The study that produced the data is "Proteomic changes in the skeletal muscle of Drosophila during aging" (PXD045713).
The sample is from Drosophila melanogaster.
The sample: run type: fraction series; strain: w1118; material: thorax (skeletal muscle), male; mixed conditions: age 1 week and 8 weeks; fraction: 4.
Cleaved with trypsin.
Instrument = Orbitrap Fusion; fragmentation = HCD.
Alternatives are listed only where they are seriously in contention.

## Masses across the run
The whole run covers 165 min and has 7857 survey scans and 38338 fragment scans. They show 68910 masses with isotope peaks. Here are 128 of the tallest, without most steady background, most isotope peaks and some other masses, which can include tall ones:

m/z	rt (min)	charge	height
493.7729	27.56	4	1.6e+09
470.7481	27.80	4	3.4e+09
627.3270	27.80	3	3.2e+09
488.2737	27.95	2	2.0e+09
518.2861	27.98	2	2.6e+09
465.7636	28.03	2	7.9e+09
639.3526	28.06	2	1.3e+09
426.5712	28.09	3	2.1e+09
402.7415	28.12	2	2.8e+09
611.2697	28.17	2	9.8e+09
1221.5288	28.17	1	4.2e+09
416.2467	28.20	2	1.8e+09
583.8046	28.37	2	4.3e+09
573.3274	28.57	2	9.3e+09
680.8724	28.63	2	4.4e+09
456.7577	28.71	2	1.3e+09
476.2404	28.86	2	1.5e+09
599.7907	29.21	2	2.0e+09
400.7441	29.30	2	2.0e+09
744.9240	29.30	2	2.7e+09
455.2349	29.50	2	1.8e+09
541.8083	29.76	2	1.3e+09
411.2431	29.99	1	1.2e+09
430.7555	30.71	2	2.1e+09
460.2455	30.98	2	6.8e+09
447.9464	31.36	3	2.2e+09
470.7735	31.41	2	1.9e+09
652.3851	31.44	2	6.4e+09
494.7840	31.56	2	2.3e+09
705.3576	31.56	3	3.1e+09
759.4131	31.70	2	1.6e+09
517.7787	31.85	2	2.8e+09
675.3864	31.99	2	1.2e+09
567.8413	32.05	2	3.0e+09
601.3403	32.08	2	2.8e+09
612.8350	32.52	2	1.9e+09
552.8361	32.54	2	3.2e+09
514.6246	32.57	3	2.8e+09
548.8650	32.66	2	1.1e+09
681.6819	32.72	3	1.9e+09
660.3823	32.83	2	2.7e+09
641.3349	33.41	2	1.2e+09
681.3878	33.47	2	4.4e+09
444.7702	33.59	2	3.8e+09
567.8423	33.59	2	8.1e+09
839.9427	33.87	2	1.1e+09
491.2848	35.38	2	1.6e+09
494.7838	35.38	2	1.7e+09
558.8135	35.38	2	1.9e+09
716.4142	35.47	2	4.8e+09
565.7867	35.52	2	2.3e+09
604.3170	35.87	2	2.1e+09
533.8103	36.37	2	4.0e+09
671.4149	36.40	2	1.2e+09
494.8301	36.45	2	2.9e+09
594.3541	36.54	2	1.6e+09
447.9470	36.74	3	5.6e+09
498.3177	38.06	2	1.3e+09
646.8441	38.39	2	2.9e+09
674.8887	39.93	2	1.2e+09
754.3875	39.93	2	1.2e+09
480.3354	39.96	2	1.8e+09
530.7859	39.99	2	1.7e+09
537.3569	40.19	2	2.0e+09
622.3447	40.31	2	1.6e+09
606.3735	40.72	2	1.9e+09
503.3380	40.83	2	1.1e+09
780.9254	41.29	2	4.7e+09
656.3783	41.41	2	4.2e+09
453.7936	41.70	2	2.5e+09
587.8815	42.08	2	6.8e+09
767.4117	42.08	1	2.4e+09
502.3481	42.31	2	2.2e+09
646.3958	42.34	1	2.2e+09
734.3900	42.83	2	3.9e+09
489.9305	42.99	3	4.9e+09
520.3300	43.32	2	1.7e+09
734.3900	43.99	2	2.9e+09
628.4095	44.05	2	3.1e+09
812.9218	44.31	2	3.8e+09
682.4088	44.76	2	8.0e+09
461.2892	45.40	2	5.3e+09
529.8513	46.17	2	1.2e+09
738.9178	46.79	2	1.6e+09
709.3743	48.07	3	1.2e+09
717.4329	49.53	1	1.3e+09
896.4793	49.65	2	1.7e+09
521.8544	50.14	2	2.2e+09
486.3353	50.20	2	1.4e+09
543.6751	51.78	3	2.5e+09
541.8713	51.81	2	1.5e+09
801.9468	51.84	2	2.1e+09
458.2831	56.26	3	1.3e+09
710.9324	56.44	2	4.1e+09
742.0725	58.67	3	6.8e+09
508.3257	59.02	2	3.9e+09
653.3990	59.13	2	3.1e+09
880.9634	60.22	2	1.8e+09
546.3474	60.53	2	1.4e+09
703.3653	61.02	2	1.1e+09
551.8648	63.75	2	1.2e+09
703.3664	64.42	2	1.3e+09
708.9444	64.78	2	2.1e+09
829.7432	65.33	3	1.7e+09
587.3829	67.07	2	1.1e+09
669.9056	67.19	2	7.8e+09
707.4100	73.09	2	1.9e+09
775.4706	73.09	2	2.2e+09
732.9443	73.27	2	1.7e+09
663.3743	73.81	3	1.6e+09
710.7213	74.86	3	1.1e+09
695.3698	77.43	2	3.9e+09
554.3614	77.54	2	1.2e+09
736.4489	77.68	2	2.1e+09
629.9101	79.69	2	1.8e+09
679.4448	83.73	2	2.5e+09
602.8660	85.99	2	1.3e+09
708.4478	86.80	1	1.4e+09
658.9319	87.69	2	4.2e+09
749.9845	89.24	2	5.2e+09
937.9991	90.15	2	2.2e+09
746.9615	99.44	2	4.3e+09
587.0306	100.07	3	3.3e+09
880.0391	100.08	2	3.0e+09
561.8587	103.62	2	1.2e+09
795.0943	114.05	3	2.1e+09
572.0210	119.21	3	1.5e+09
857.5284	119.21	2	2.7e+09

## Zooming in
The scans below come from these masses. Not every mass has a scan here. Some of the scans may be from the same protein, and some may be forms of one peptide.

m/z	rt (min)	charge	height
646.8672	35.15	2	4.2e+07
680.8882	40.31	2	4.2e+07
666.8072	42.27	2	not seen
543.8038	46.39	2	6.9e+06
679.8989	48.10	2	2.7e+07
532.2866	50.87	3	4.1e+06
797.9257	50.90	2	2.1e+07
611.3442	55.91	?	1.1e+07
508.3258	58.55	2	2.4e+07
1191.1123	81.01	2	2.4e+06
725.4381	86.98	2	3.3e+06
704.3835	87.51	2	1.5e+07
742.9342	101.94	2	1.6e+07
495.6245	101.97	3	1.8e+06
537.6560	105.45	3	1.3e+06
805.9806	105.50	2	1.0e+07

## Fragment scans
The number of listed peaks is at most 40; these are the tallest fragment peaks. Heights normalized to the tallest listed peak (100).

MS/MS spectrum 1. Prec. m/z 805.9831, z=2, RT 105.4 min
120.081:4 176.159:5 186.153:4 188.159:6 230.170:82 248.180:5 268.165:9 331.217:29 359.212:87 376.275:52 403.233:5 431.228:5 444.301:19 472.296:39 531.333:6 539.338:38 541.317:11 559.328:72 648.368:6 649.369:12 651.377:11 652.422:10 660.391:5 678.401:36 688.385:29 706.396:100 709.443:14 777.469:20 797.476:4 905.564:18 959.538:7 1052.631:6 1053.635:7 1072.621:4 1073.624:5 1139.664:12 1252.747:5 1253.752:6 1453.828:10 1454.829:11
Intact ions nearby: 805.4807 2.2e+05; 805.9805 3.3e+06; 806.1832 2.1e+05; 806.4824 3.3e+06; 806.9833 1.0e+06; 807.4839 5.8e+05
Ranking: {"[TMT6plex]-EISFVPGLYK[TMT6plex]": 0.98}
Protein: DNA topoisomerase 2 (Top2, P15348)
Interpreted peaks: y1 376.275 | y2 539.338 | y3 652.422 | y4 709.443 | y6 905.564 | y7 1052.631 | y8 1139.664 | y9 1252.747 | b1 359.212 | b2 472.296 | b3 559.328 | b4 706.396 | b7 959.538 | b8 1072.621 | b3-18 541.317 | b4-18 688.385 | a1 331.217 | a2 444.301 | a3 531.333 | a4 678.401 | internal-PGL 268.165 | internal-SFVP 431.228 | Imm-F 120.081 | whole tag 230.170 | y7+i 1053.635 | b8+i 1073.624 | y9+i 1253.752

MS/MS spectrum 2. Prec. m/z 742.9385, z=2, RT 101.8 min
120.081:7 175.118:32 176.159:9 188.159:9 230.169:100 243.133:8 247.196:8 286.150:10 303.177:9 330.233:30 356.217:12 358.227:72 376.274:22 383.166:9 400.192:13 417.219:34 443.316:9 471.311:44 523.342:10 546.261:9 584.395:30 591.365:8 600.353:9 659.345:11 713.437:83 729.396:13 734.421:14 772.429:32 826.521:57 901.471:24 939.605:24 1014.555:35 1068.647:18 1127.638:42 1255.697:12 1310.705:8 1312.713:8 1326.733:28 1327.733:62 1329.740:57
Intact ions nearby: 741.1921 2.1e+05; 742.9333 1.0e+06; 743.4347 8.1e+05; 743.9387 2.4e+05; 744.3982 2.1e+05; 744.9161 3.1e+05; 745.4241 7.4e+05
Ranking: {"[TMT6plex]-QLLELLENQR": 0.90}
Protein: Karst, isoform E (kst, A8JNJ6)
Interpreted peaks: y1 175.118 | y2 303.177 | y3 417.219 | y4 546.261 | y5 659.345 | y6 772.429 | y7 901.471 | y8 1014.555 | y9 1127.638 | b1 358.227 | b2 471.311 | b3 584.395 | b4 713.437 | b5 826.521 | b6 939.605 | b7 1068.647 | y2-17 286.150 | y3-17 400.192 | a1 330.233 | a2 443.316 | precursor-17^2 734.421 | internal-LE 243.133 | internal-LLE 356.217 | whole tag 230.169

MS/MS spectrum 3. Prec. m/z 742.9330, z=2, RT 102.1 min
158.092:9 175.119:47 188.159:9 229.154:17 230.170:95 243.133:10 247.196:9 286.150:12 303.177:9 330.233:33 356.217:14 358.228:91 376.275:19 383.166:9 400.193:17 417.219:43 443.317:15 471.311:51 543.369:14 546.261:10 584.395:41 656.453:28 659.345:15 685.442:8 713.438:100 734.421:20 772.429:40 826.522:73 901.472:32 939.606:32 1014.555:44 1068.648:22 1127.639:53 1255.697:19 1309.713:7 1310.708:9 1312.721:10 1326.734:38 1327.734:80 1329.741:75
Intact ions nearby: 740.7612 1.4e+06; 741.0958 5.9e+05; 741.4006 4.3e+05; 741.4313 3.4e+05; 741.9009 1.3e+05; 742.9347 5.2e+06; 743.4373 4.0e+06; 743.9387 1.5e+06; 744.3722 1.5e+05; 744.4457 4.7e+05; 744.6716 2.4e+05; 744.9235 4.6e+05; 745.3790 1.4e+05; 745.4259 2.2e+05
Same precursor as scan 2 and at about the same time. Recurring here: scan 2's y2, y3, y4, y5, y6, y7, y8 and y9.
Ranking: {"[TMT6plex]-QLLELLENQR": 0.99}
Protein: Karst, isoform E (kst, A8JNJ6)
Interpreted peaks: y1 175.119 | y2 303.177 | y3 417.219 | y4 546.261 | y5 659.345 | y6 772.429 | y7 901.472 | y8 1014.555 | y9 1127.639 | b1 358.228 | b2 471.311 | b3 584.395 | b4 713.438 | b5 826.522 | b6 939.606 | b7 1068.648 | y1-17 158.092 | y2-17 286.150 | y3-17 400.193 | a1 330.233 | a2 443.317 | a4 685.442 | precursor-17^2 734.421 | internal-LE 243.133 | internal-LLE 356.217 | whole tag 230.170

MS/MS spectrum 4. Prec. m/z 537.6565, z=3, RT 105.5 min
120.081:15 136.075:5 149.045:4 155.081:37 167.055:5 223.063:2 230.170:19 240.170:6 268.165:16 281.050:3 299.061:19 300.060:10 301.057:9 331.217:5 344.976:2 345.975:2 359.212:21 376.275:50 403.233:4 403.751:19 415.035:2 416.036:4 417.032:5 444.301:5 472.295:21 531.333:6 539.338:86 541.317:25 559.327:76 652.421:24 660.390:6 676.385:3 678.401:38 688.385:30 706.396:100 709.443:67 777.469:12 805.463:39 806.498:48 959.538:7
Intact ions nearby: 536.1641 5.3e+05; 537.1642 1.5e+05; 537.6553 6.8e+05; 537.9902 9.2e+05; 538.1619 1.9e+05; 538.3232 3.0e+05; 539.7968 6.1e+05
The same neutral mass as scan 1, at another charge and at about the same time. The peaks in common include that scan's b2, b3, b4, b7, y1, y2, y3 and y4.
Ranking: {"[TMT6plex]-EISFVPGLYK[TMT6plex]": 0.99}
Protein: DNA topoisomerase 2 (Top2, P15348)
Interpreted peaks: y1 376.275 | y2 539.338 | y3 652.421 | y4 709.443 | y5 806.498 | y5^2 403.751 | b1 359.212 | b2 472.295 | b3 559.327 | b4 706.396 | b5 805.463 | b7 959.538 | b3-18 541.317 | b4-18 688.385 | a1 331.217 | a2 444.301 | a3 531.333 | a4 678.401 | a5 777.469 | internal-PG 155.081 | internal-PGL 268.165 | Imm-F 120.081 | Imm-Y 136.075 | whole tag 230.170

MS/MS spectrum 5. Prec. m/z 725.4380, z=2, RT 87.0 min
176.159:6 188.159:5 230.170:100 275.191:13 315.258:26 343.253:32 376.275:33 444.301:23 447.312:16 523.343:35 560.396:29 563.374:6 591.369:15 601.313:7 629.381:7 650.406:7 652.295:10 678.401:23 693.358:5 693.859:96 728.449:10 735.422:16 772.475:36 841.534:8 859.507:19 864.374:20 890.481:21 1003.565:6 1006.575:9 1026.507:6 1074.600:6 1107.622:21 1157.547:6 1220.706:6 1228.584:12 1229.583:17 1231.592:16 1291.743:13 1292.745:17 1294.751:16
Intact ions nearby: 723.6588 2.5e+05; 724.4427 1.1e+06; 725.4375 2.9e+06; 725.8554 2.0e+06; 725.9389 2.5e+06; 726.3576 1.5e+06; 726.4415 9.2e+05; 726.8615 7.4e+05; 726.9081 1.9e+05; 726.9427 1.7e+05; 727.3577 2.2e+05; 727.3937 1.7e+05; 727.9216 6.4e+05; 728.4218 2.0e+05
Ranking: {"[TMT6plex]-ITFSPDLAK[TMT6plex]": 0.99}
Protein: DNA topoisomerase 2 (Top2, P15348)
Interpreted peaks: y1 376.275 | y2 447.312 | y3 560.396 | y5 772.475 | y6 859.507 | y7 1006.575 | y8 1107.622 | b1 343.253 | b2 444.301 | b3 591.369 | b4 678.401 | b6 890.481 | b7 1003.565 | b8 1074.600 | a1 315.258 | a3 563.374 | a4 650.406 | whole tag 230.170

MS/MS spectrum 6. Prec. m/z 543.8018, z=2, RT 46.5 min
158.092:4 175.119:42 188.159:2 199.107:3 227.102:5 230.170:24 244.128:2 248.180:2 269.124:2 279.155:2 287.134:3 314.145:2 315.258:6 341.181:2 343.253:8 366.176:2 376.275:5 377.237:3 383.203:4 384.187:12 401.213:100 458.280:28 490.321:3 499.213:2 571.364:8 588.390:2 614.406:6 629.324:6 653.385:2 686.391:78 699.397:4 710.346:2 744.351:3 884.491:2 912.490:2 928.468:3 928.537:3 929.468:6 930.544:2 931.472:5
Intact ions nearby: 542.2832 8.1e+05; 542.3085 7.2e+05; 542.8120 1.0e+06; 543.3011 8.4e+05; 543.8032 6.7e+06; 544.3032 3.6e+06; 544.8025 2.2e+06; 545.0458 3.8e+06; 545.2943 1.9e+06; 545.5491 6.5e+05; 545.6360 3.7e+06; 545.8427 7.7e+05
Ranking: {"[TMT6plex]-IDIDPER": 0.98}
Protein: DNA topoisomerase 2 (Top2, P15348)
Interpreted peaks: y1 175.119 | y3 401.213 | y5 629.324 | y6 744.351 | b1 343.253 | b2 458.280 | b3 571.364 | b4 686.391 | b6 912.490 | y1-17 158.092 | y2-17 287.134 | y3-18 383.203 | y3-17 384.187 | y4-17 499.213 | a1 315.258 | a6 884.491 | internal-PE-28 199.107 | internal-PE 227.102 | whole tag 230.170

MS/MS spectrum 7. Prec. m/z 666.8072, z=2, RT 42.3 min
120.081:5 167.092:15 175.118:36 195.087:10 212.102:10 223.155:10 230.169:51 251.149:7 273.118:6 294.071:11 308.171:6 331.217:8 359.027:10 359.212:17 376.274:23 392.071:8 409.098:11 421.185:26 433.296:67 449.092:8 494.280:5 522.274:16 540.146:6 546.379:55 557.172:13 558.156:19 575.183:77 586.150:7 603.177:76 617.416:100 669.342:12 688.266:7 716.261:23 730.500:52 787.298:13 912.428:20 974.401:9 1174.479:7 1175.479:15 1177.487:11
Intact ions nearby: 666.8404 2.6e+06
Ranking: {"[TMT6plex]-EYFQDMDR": 0.99}
Protein: DNA topoisomerase 2 (Top2, P15348)
Interpreted peaks: y1 175.118 | y3 421.185 | y7 974.401 | b1 359.212 | b2 522.274 | b3 669.342 | b5 912.428 | y2-17 273.118 | a1 331.217 | a2 494.280 | Imm-F 120.081 | whole tag 230.169

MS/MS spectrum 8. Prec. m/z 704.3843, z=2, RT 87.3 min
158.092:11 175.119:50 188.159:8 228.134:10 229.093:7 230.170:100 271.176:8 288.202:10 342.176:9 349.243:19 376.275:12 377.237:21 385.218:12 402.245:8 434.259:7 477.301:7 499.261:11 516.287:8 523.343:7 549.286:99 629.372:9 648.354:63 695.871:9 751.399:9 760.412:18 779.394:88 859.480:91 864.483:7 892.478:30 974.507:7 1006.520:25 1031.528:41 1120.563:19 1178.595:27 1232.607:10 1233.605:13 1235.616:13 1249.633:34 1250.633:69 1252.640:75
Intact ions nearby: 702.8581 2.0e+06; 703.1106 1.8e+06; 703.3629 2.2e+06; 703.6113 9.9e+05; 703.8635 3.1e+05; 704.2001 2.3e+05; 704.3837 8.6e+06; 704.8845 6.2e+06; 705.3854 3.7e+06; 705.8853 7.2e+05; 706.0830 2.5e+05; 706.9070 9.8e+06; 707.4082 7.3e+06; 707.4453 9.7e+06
Ranking: {"[TMT6plex]-FGDVMLNNLR": 0.99}
Protein: Leucine carboxyl methyltransferase 1 (BG:DS09217.4, M9NF32)
Interpreted peaks: y1 175.119 | y2 288.202 | y3 402.245 | y4 516.287 | y5 629.372 | y6 760.412 | y7 859.480 | y8 974.507 | y9 1031.528 | b1 377.237 | b2 434.259 | b3 549.286 | b4 648.354 | b5 779.394 | b6 892.478 | b7 1006.520 | b8 1120.563 | y1-17 158.092 | y2-17 271.176 | y3-17 385.218 | y4-17 499.261 | a1 349.243 | a5 751.399 | a6 864.483 | precursor-17^2 695.871 | internal-LN 228.134 | internal-NN 229.093 | internal-LNN 342.176 | whole tag 230.170

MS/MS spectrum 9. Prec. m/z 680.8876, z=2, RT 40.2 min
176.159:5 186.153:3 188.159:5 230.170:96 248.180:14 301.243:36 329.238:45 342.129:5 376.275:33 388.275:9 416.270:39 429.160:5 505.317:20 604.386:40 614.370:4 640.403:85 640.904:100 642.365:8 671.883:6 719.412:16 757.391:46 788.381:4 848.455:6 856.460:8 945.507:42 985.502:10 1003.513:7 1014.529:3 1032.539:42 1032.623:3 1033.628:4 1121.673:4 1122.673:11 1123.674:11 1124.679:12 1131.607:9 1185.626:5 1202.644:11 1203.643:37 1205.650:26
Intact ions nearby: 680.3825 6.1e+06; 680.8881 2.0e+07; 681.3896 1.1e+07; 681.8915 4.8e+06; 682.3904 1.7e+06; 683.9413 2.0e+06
Ranking: {"[TMT6plex]-VSPEDVEK[TMT6plex]": 0.99}
Protein: Eukaryotic translation initiation factor 2 subunit 1 (eIF2alpha, P41374)
Interpreted peaks: y1 376.275 | y2 505.317 | y3 604.386 | y4 719.412 | y5 848.455 | y6 945.507 | y7 1032.539 | b1 329.238 | b2 416.270 | b4 642.365 | b5 757.391 | b6 856.460 | b7 985.502 | y7-18 1014.529 | a1 301.243 | a2 388.275 | a4 614.370 | precursor-18^2 671.883 | internal-PED 342.129 | internal-SPED 429.160 | whole tag 230.170

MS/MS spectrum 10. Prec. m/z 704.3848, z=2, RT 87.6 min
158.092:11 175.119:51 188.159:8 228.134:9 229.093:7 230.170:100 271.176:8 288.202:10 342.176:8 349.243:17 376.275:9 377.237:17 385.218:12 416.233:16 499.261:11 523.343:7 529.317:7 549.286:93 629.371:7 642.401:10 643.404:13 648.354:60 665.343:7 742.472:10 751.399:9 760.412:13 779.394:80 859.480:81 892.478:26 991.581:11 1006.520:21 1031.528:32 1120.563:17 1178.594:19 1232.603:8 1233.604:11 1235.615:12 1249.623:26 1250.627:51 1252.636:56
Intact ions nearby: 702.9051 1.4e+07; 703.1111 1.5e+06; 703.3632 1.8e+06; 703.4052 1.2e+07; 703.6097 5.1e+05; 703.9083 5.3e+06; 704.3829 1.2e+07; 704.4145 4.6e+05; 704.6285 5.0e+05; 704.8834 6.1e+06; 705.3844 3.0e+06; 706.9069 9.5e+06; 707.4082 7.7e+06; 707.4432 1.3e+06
The same precursor as scan 8 and at about the same time. Recurring here: scan 8's b7, b8, y1, y2, y5, y6, y7 and y9.
Ranking: {"[TMT6plex]-FGDVMLNNLR": 0.99}
Protein: Leucine carboxyl methyltransferase 1 (BG:DS09217.4, M9NF32)
Interpreted peaks: y1 175.119 | y2 288.202 | y5 629.371 | y6 760.412 | y7 859.480 | y9 1031.528 | b1 377.237 | b3 549.286 | b4 648.354 | b5 779.394 | b6 892.478 | b7 1006.520 | b8 1120.563 | y1-17 158.092 | y2-17 271.176 | y3-17 385.218 | y4-17 499.261 | a1 349.243 | a5 751.399 | internal-LN 228.134 | internal-NN 229.093 | internal-LNN 342.176 | whole tag 230.170

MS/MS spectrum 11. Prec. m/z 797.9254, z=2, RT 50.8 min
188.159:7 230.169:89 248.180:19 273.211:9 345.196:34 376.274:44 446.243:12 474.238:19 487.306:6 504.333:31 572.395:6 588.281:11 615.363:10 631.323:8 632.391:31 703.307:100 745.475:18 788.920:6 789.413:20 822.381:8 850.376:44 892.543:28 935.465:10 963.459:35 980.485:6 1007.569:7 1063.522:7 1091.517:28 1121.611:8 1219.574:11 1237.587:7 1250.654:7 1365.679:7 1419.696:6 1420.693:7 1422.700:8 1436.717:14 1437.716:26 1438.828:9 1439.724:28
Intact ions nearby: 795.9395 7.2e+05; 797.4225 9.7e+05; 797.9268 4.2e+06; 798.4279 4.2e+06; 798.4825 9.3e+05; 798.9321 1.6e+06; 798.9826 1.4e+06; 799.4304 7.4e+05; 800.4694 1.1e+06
Ranking: {"[TMT6plex]-DENDFLQQK[TMT6plex]": 0.99}
Protein: Karst, isoform E (kst, A8JNJ6)
Interpreted peaks: y1 376.274 | y2 504.333 | y3 632.391 | y4 745.475 | y5 892.543 | y6 1007.569 | y7 1121.611 | y8 1250.654 | b1 345.196 | b2 474.238 | b3 588.281 | b4 703.307 | b5 850.376 | b6 963.459 | b7 1091.517 | b8 1219.574 | y2-17 487.306 | y3-17 615.363 | a2 446.243 | a5 822.381 | a6 935.465 | a7 1063.522 | precursor-18^2 788.920 | precursor-17^2 789.413 | whole tag 230.169

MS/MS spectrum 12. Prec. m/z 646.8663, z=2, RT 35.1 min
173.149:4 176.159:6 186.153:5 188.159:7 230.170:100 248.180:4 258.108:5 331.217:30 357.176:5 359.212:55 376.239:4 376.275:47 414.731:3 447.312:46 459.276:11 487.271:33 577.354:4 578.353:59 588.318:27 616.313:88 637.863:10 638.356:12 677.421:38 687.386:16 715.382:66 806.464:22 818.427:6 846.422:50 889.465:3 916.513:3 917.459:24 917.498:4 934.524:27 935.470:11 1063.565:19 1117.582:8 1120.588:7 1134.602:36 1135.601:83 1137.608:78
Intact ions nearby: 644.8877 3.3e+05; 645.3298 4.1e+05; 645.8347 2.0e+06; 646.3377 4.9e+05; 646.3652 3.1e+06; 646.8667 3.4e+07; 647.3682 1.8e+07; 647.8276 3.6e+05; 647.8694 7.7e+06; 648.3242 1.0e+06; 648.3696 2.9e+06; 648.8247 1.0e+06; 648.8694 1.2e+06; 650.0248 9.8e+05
Ranking: {"[TMT6plex]-EQEVMAK[TMT6plex]": 0.99}
Protein: Karst, isoform E (kst, A8JNJ6)
Interpreted peaks: y1 376.275 | y2 447.312 | y3 578.353 | y4 677.421 | y5 806.464 | y6 934.524 | b1 359.212 | b2 487.271 | b3 616.313 | b4 715.382 | b5 846.422 | b6 917.459 | y6-18 916.513 | y6-17 917.498 | a1 331.217 | a2 459.276 | a3 588.318 | a4 687.386 | a5 818.427 | a6 889.465 | precursor-18^2 637.863 | precursor-17^2 638.356 | internal-QE 258.108 | internal-QEV 357.176 | whole tag 230.170

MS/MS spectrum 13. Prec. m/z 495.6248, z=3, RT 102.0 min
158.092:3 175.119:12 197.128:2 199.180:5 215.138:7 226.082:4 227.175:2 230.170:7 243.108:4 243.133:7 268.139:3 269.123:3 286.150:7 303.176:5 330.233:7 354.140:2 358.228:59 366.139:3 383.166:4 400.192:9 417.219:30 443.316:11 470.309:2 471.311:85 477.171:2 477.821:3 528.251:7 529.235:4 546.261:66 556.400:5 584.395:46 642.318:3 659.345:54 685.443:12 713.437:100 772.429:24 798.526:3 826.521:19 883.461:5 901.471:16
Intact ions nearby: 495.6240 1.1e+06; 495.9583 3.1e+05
The same neutral mass as scan 3, in a different charge state and at about the same time. Recurring here: scan 3's b5, y1, y2, y3, y4, y5, y6 and y7.
Ranking: {"[TMT6plex]-QLLELLENQR": 0.99}
Protein: Karst, isoform E (kst, A8JNJ6)
Interpreted peaks: y1 175.119 | y2 303.176 | y3 417.219 | y4 546.261 | y5 659.345 | y6 772.429 | y7 901.471 | b1 358.228 | b2 471.311 | b3 584.395 | b4 713.437 | b5 826.521 | y1-17 158.092 | y2-17 286.150 | y3-17 400.192 | y4-18 528.251 | y4-17 529.235 | y5-17 642.318 | y7-18 883.461 | a1 330.233 | a2 443.316 | a3 556.400 | a4 685.443 | a5 798.526 | internal-LL-28 199.180 | internal-LE-28 215.138 | internal-LL 227.175 | internal-NQ 243.108 | internal-LE 243.133 | whole tag 230.170

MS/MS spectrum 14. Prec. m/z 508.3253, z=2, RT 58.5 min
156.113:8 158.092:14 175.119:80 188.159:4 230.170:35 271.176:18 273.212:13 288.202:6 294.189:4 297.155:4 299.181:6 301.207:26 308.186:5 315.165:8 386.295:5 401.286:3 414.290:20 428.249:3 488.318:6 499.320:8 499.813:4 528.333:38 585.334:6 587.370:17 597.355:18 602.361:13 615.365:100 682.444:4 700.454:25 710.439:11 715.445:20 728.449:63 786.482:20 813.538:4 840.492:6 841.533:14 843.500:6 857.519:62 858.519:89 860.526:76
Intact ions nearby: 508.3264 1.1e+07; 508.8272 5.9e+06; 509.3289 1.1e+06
Ranking: {"[TMT6plex]-AINSLLR": 0.80, "[TMT6plex]-ALNSLLR": 0.20}
Protein: Eukaryotic translation initiation factor 2 subunit 1 (eIF2alpha, P41374) (or a close relative)
Interpreted peaks (top candidate): y1 175.119 | y2 288.202 | y3 401.286 | y4 488.318 | y5 602.361 | y6 715.445 | b1 301.207 | b2 414.290 | b3 528.333 | b4 615.365 | b5 728.449 | b6 841.533 | y1-17 158.092 | y2-17 271.176 | y5-17 585.334 | b4-18 597.355 | b5-18 710.439 | a1 273.212 | a2 386.295 | a4 587.370 | a5 700.454 | a6 813.538 | precursor-18^2 499.320 | precursor-17^2 499.813 | internal-INS-18 297.155 | internal-INS 315.165 | internal-INSL 428.249 | whole tag 230.170

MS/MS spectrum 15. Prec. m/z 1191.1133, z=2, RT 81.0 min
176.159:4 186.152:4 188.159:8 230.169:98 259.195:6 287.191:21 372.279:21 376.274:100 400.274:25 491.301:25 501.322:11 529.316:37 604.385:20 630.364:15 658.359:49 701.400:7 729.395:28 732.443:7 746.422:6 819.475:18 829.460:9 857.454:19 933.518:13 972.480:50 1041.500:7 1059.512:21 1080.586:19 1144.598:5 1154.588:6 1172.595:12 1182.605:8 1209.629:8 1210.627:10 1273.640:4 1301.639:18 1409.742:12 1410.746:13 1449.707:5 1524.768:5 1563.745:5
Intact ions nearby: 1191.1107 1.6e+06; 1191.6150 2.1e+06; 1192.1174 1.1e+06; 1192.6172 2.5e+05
Ranking: {"[TMT6plex]-GLEEAQDSLEFNSQLDK[TMT6plex]": 0.99}
Protein: Karst, isoform E (kst, A8JNJ6)
Interpreted peaks: y1 376.274 | y2 491.301 | y3 604.385 | y4 732.443 | y5 819.475 | y6 933.518 | y7 1080.586 | y8 1209.629 | y10 1409.742 | y11 1524.768 | b1 287.191 | b2 400.274 | b3 529.316 | b4 658.359 | b5 729.395 | b6 857.454 | b7 972.480 | b8 1059.512 | b9 1172.595 | b10 1301.639 | b8-18 1041.500 | b9-18 1154.588 | a1 259.195 | a2 372.279 | a3 501.322 | a4 630.364 | a5 701.400 | a6 829.460 | a9 1144.598 | a10 1273.640 | precursor-17^2 1182.605 | whole tag 230.169 | y8+i 1210.627 | y10+i 1410.746

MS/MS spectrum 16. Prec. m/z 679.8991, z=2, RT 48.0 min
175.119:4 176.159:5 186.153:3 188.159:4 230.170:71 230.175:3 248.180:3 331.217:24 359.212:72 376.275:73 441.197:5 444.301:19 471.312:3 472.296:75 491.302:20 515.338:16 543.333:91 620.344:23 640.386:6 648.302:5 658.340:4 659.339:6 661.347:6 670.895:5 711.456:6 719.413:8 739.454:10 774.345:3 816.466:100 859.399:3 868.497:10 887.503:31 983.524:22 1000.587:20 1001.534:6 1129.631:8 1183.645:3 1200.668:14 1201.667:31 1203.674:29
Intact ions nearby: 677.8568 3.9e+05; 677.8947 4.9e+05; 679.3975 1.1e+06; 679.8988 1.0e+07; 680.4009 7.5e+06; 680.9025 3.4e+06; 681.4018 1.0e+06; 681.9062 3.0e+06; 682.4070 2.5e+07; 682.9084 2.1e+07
Ranking: {"[TMT6plex]-ELAPVEDK[TMT6plex]": 0.99}
Protein: Karst, isoform E (kst, A8JNJ6)
Interpreted peaks: y1 376.275 | y2 491.302 | y3 620.344 | y4 719.413 | y5 816.466 | y6 887.503 | y7 1000.587 | b1 359.212 | b2 472.296 | b3 543.333 | b4 640.386 | b5 739.454 | b6 868.497 | b7 983.524 | a1 331.217 | a2 444.301 | a3 515.338 | a5 711.456 | precursor-18^2 670.895 | internal-PVED 441.197 | whole tag 230.170

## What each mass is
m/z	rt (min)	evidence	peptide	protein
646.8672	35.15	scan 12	[TMT6plex]-EQEVMAK[TMT6plex]	kst
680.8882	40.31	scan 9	[TMT6plex]-VSPEDVEK[TMT6plex]	eIF2alpha
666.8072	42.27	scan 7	[TMT6plex]-EYFQDMDR	Top2
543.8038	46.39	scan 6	[TMT6plex]-IDIDPER	Top2
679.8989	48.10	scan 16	[TMT6plex]-ELAPVEDK[TMT6plex]	kst
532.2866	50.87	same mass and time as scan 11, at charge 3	[TMT6plex]-DENDFLQQK[TMT6plex]	kst
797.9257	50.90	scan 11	[TMT6plex]-DENDFLQQK[TMT6plex]	kst
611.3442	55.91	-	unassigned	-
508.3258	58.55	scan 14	[TMT6plex]-AINSLLR (I or L uncertain)	eIF2alpha (or a close relative)
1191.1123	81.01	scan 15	[TMT6plex]-GLEEAQDSLEFNSQLDK[TMT6plex]	kst
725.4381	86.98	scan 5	[TMT6plex]-ITFSPDLAK[TMT6plex]	Top2
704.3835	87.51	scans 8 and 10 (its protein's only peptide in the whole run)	[TMT6plex]-FGDVMLNNLR	Leucine carboxyl methyltransferase 1 (M9NF32) (rests on one peptide)
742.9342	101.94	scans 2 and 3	[TMT6plex]-QLLELLENQR	kst
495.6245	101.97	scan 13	[TMT6plex]-QLLELLENQR	kst
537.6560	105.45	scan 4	[TMT6plex]-EISFVPGLYK[TMT6plex]	Top2
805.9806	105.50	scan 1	[TMT6plex]-EISFVPGLYK[TMT6plex]	Top2

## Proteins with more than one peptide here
- Scans 1, 4, 5, 6 and 7: 4 peptides of DNA topoisomerase 2 (Top2, P15348). These scans cover residues 55-64, 88-94, 198-206 and 606-613 of its 1447 residues.
- Scans 2, 3, 11, 12, 13, 15 and 16: 5 peptides of Karst, isoform E (kst, A8JNJ6). These scans cover residues 525-531, 534-543, 1179-1186, 2398-2414 and 3840-3848 of its 4337 residues.
- Scans 9 and 14: 2 peptides of Eukaryotic translation initiation factor 2 subunit 1 (eIF2alpha, P41374). These scans cover residues 89-96 and 106-112 of its 341 residues. 1 of the peptides could also come from a close relative.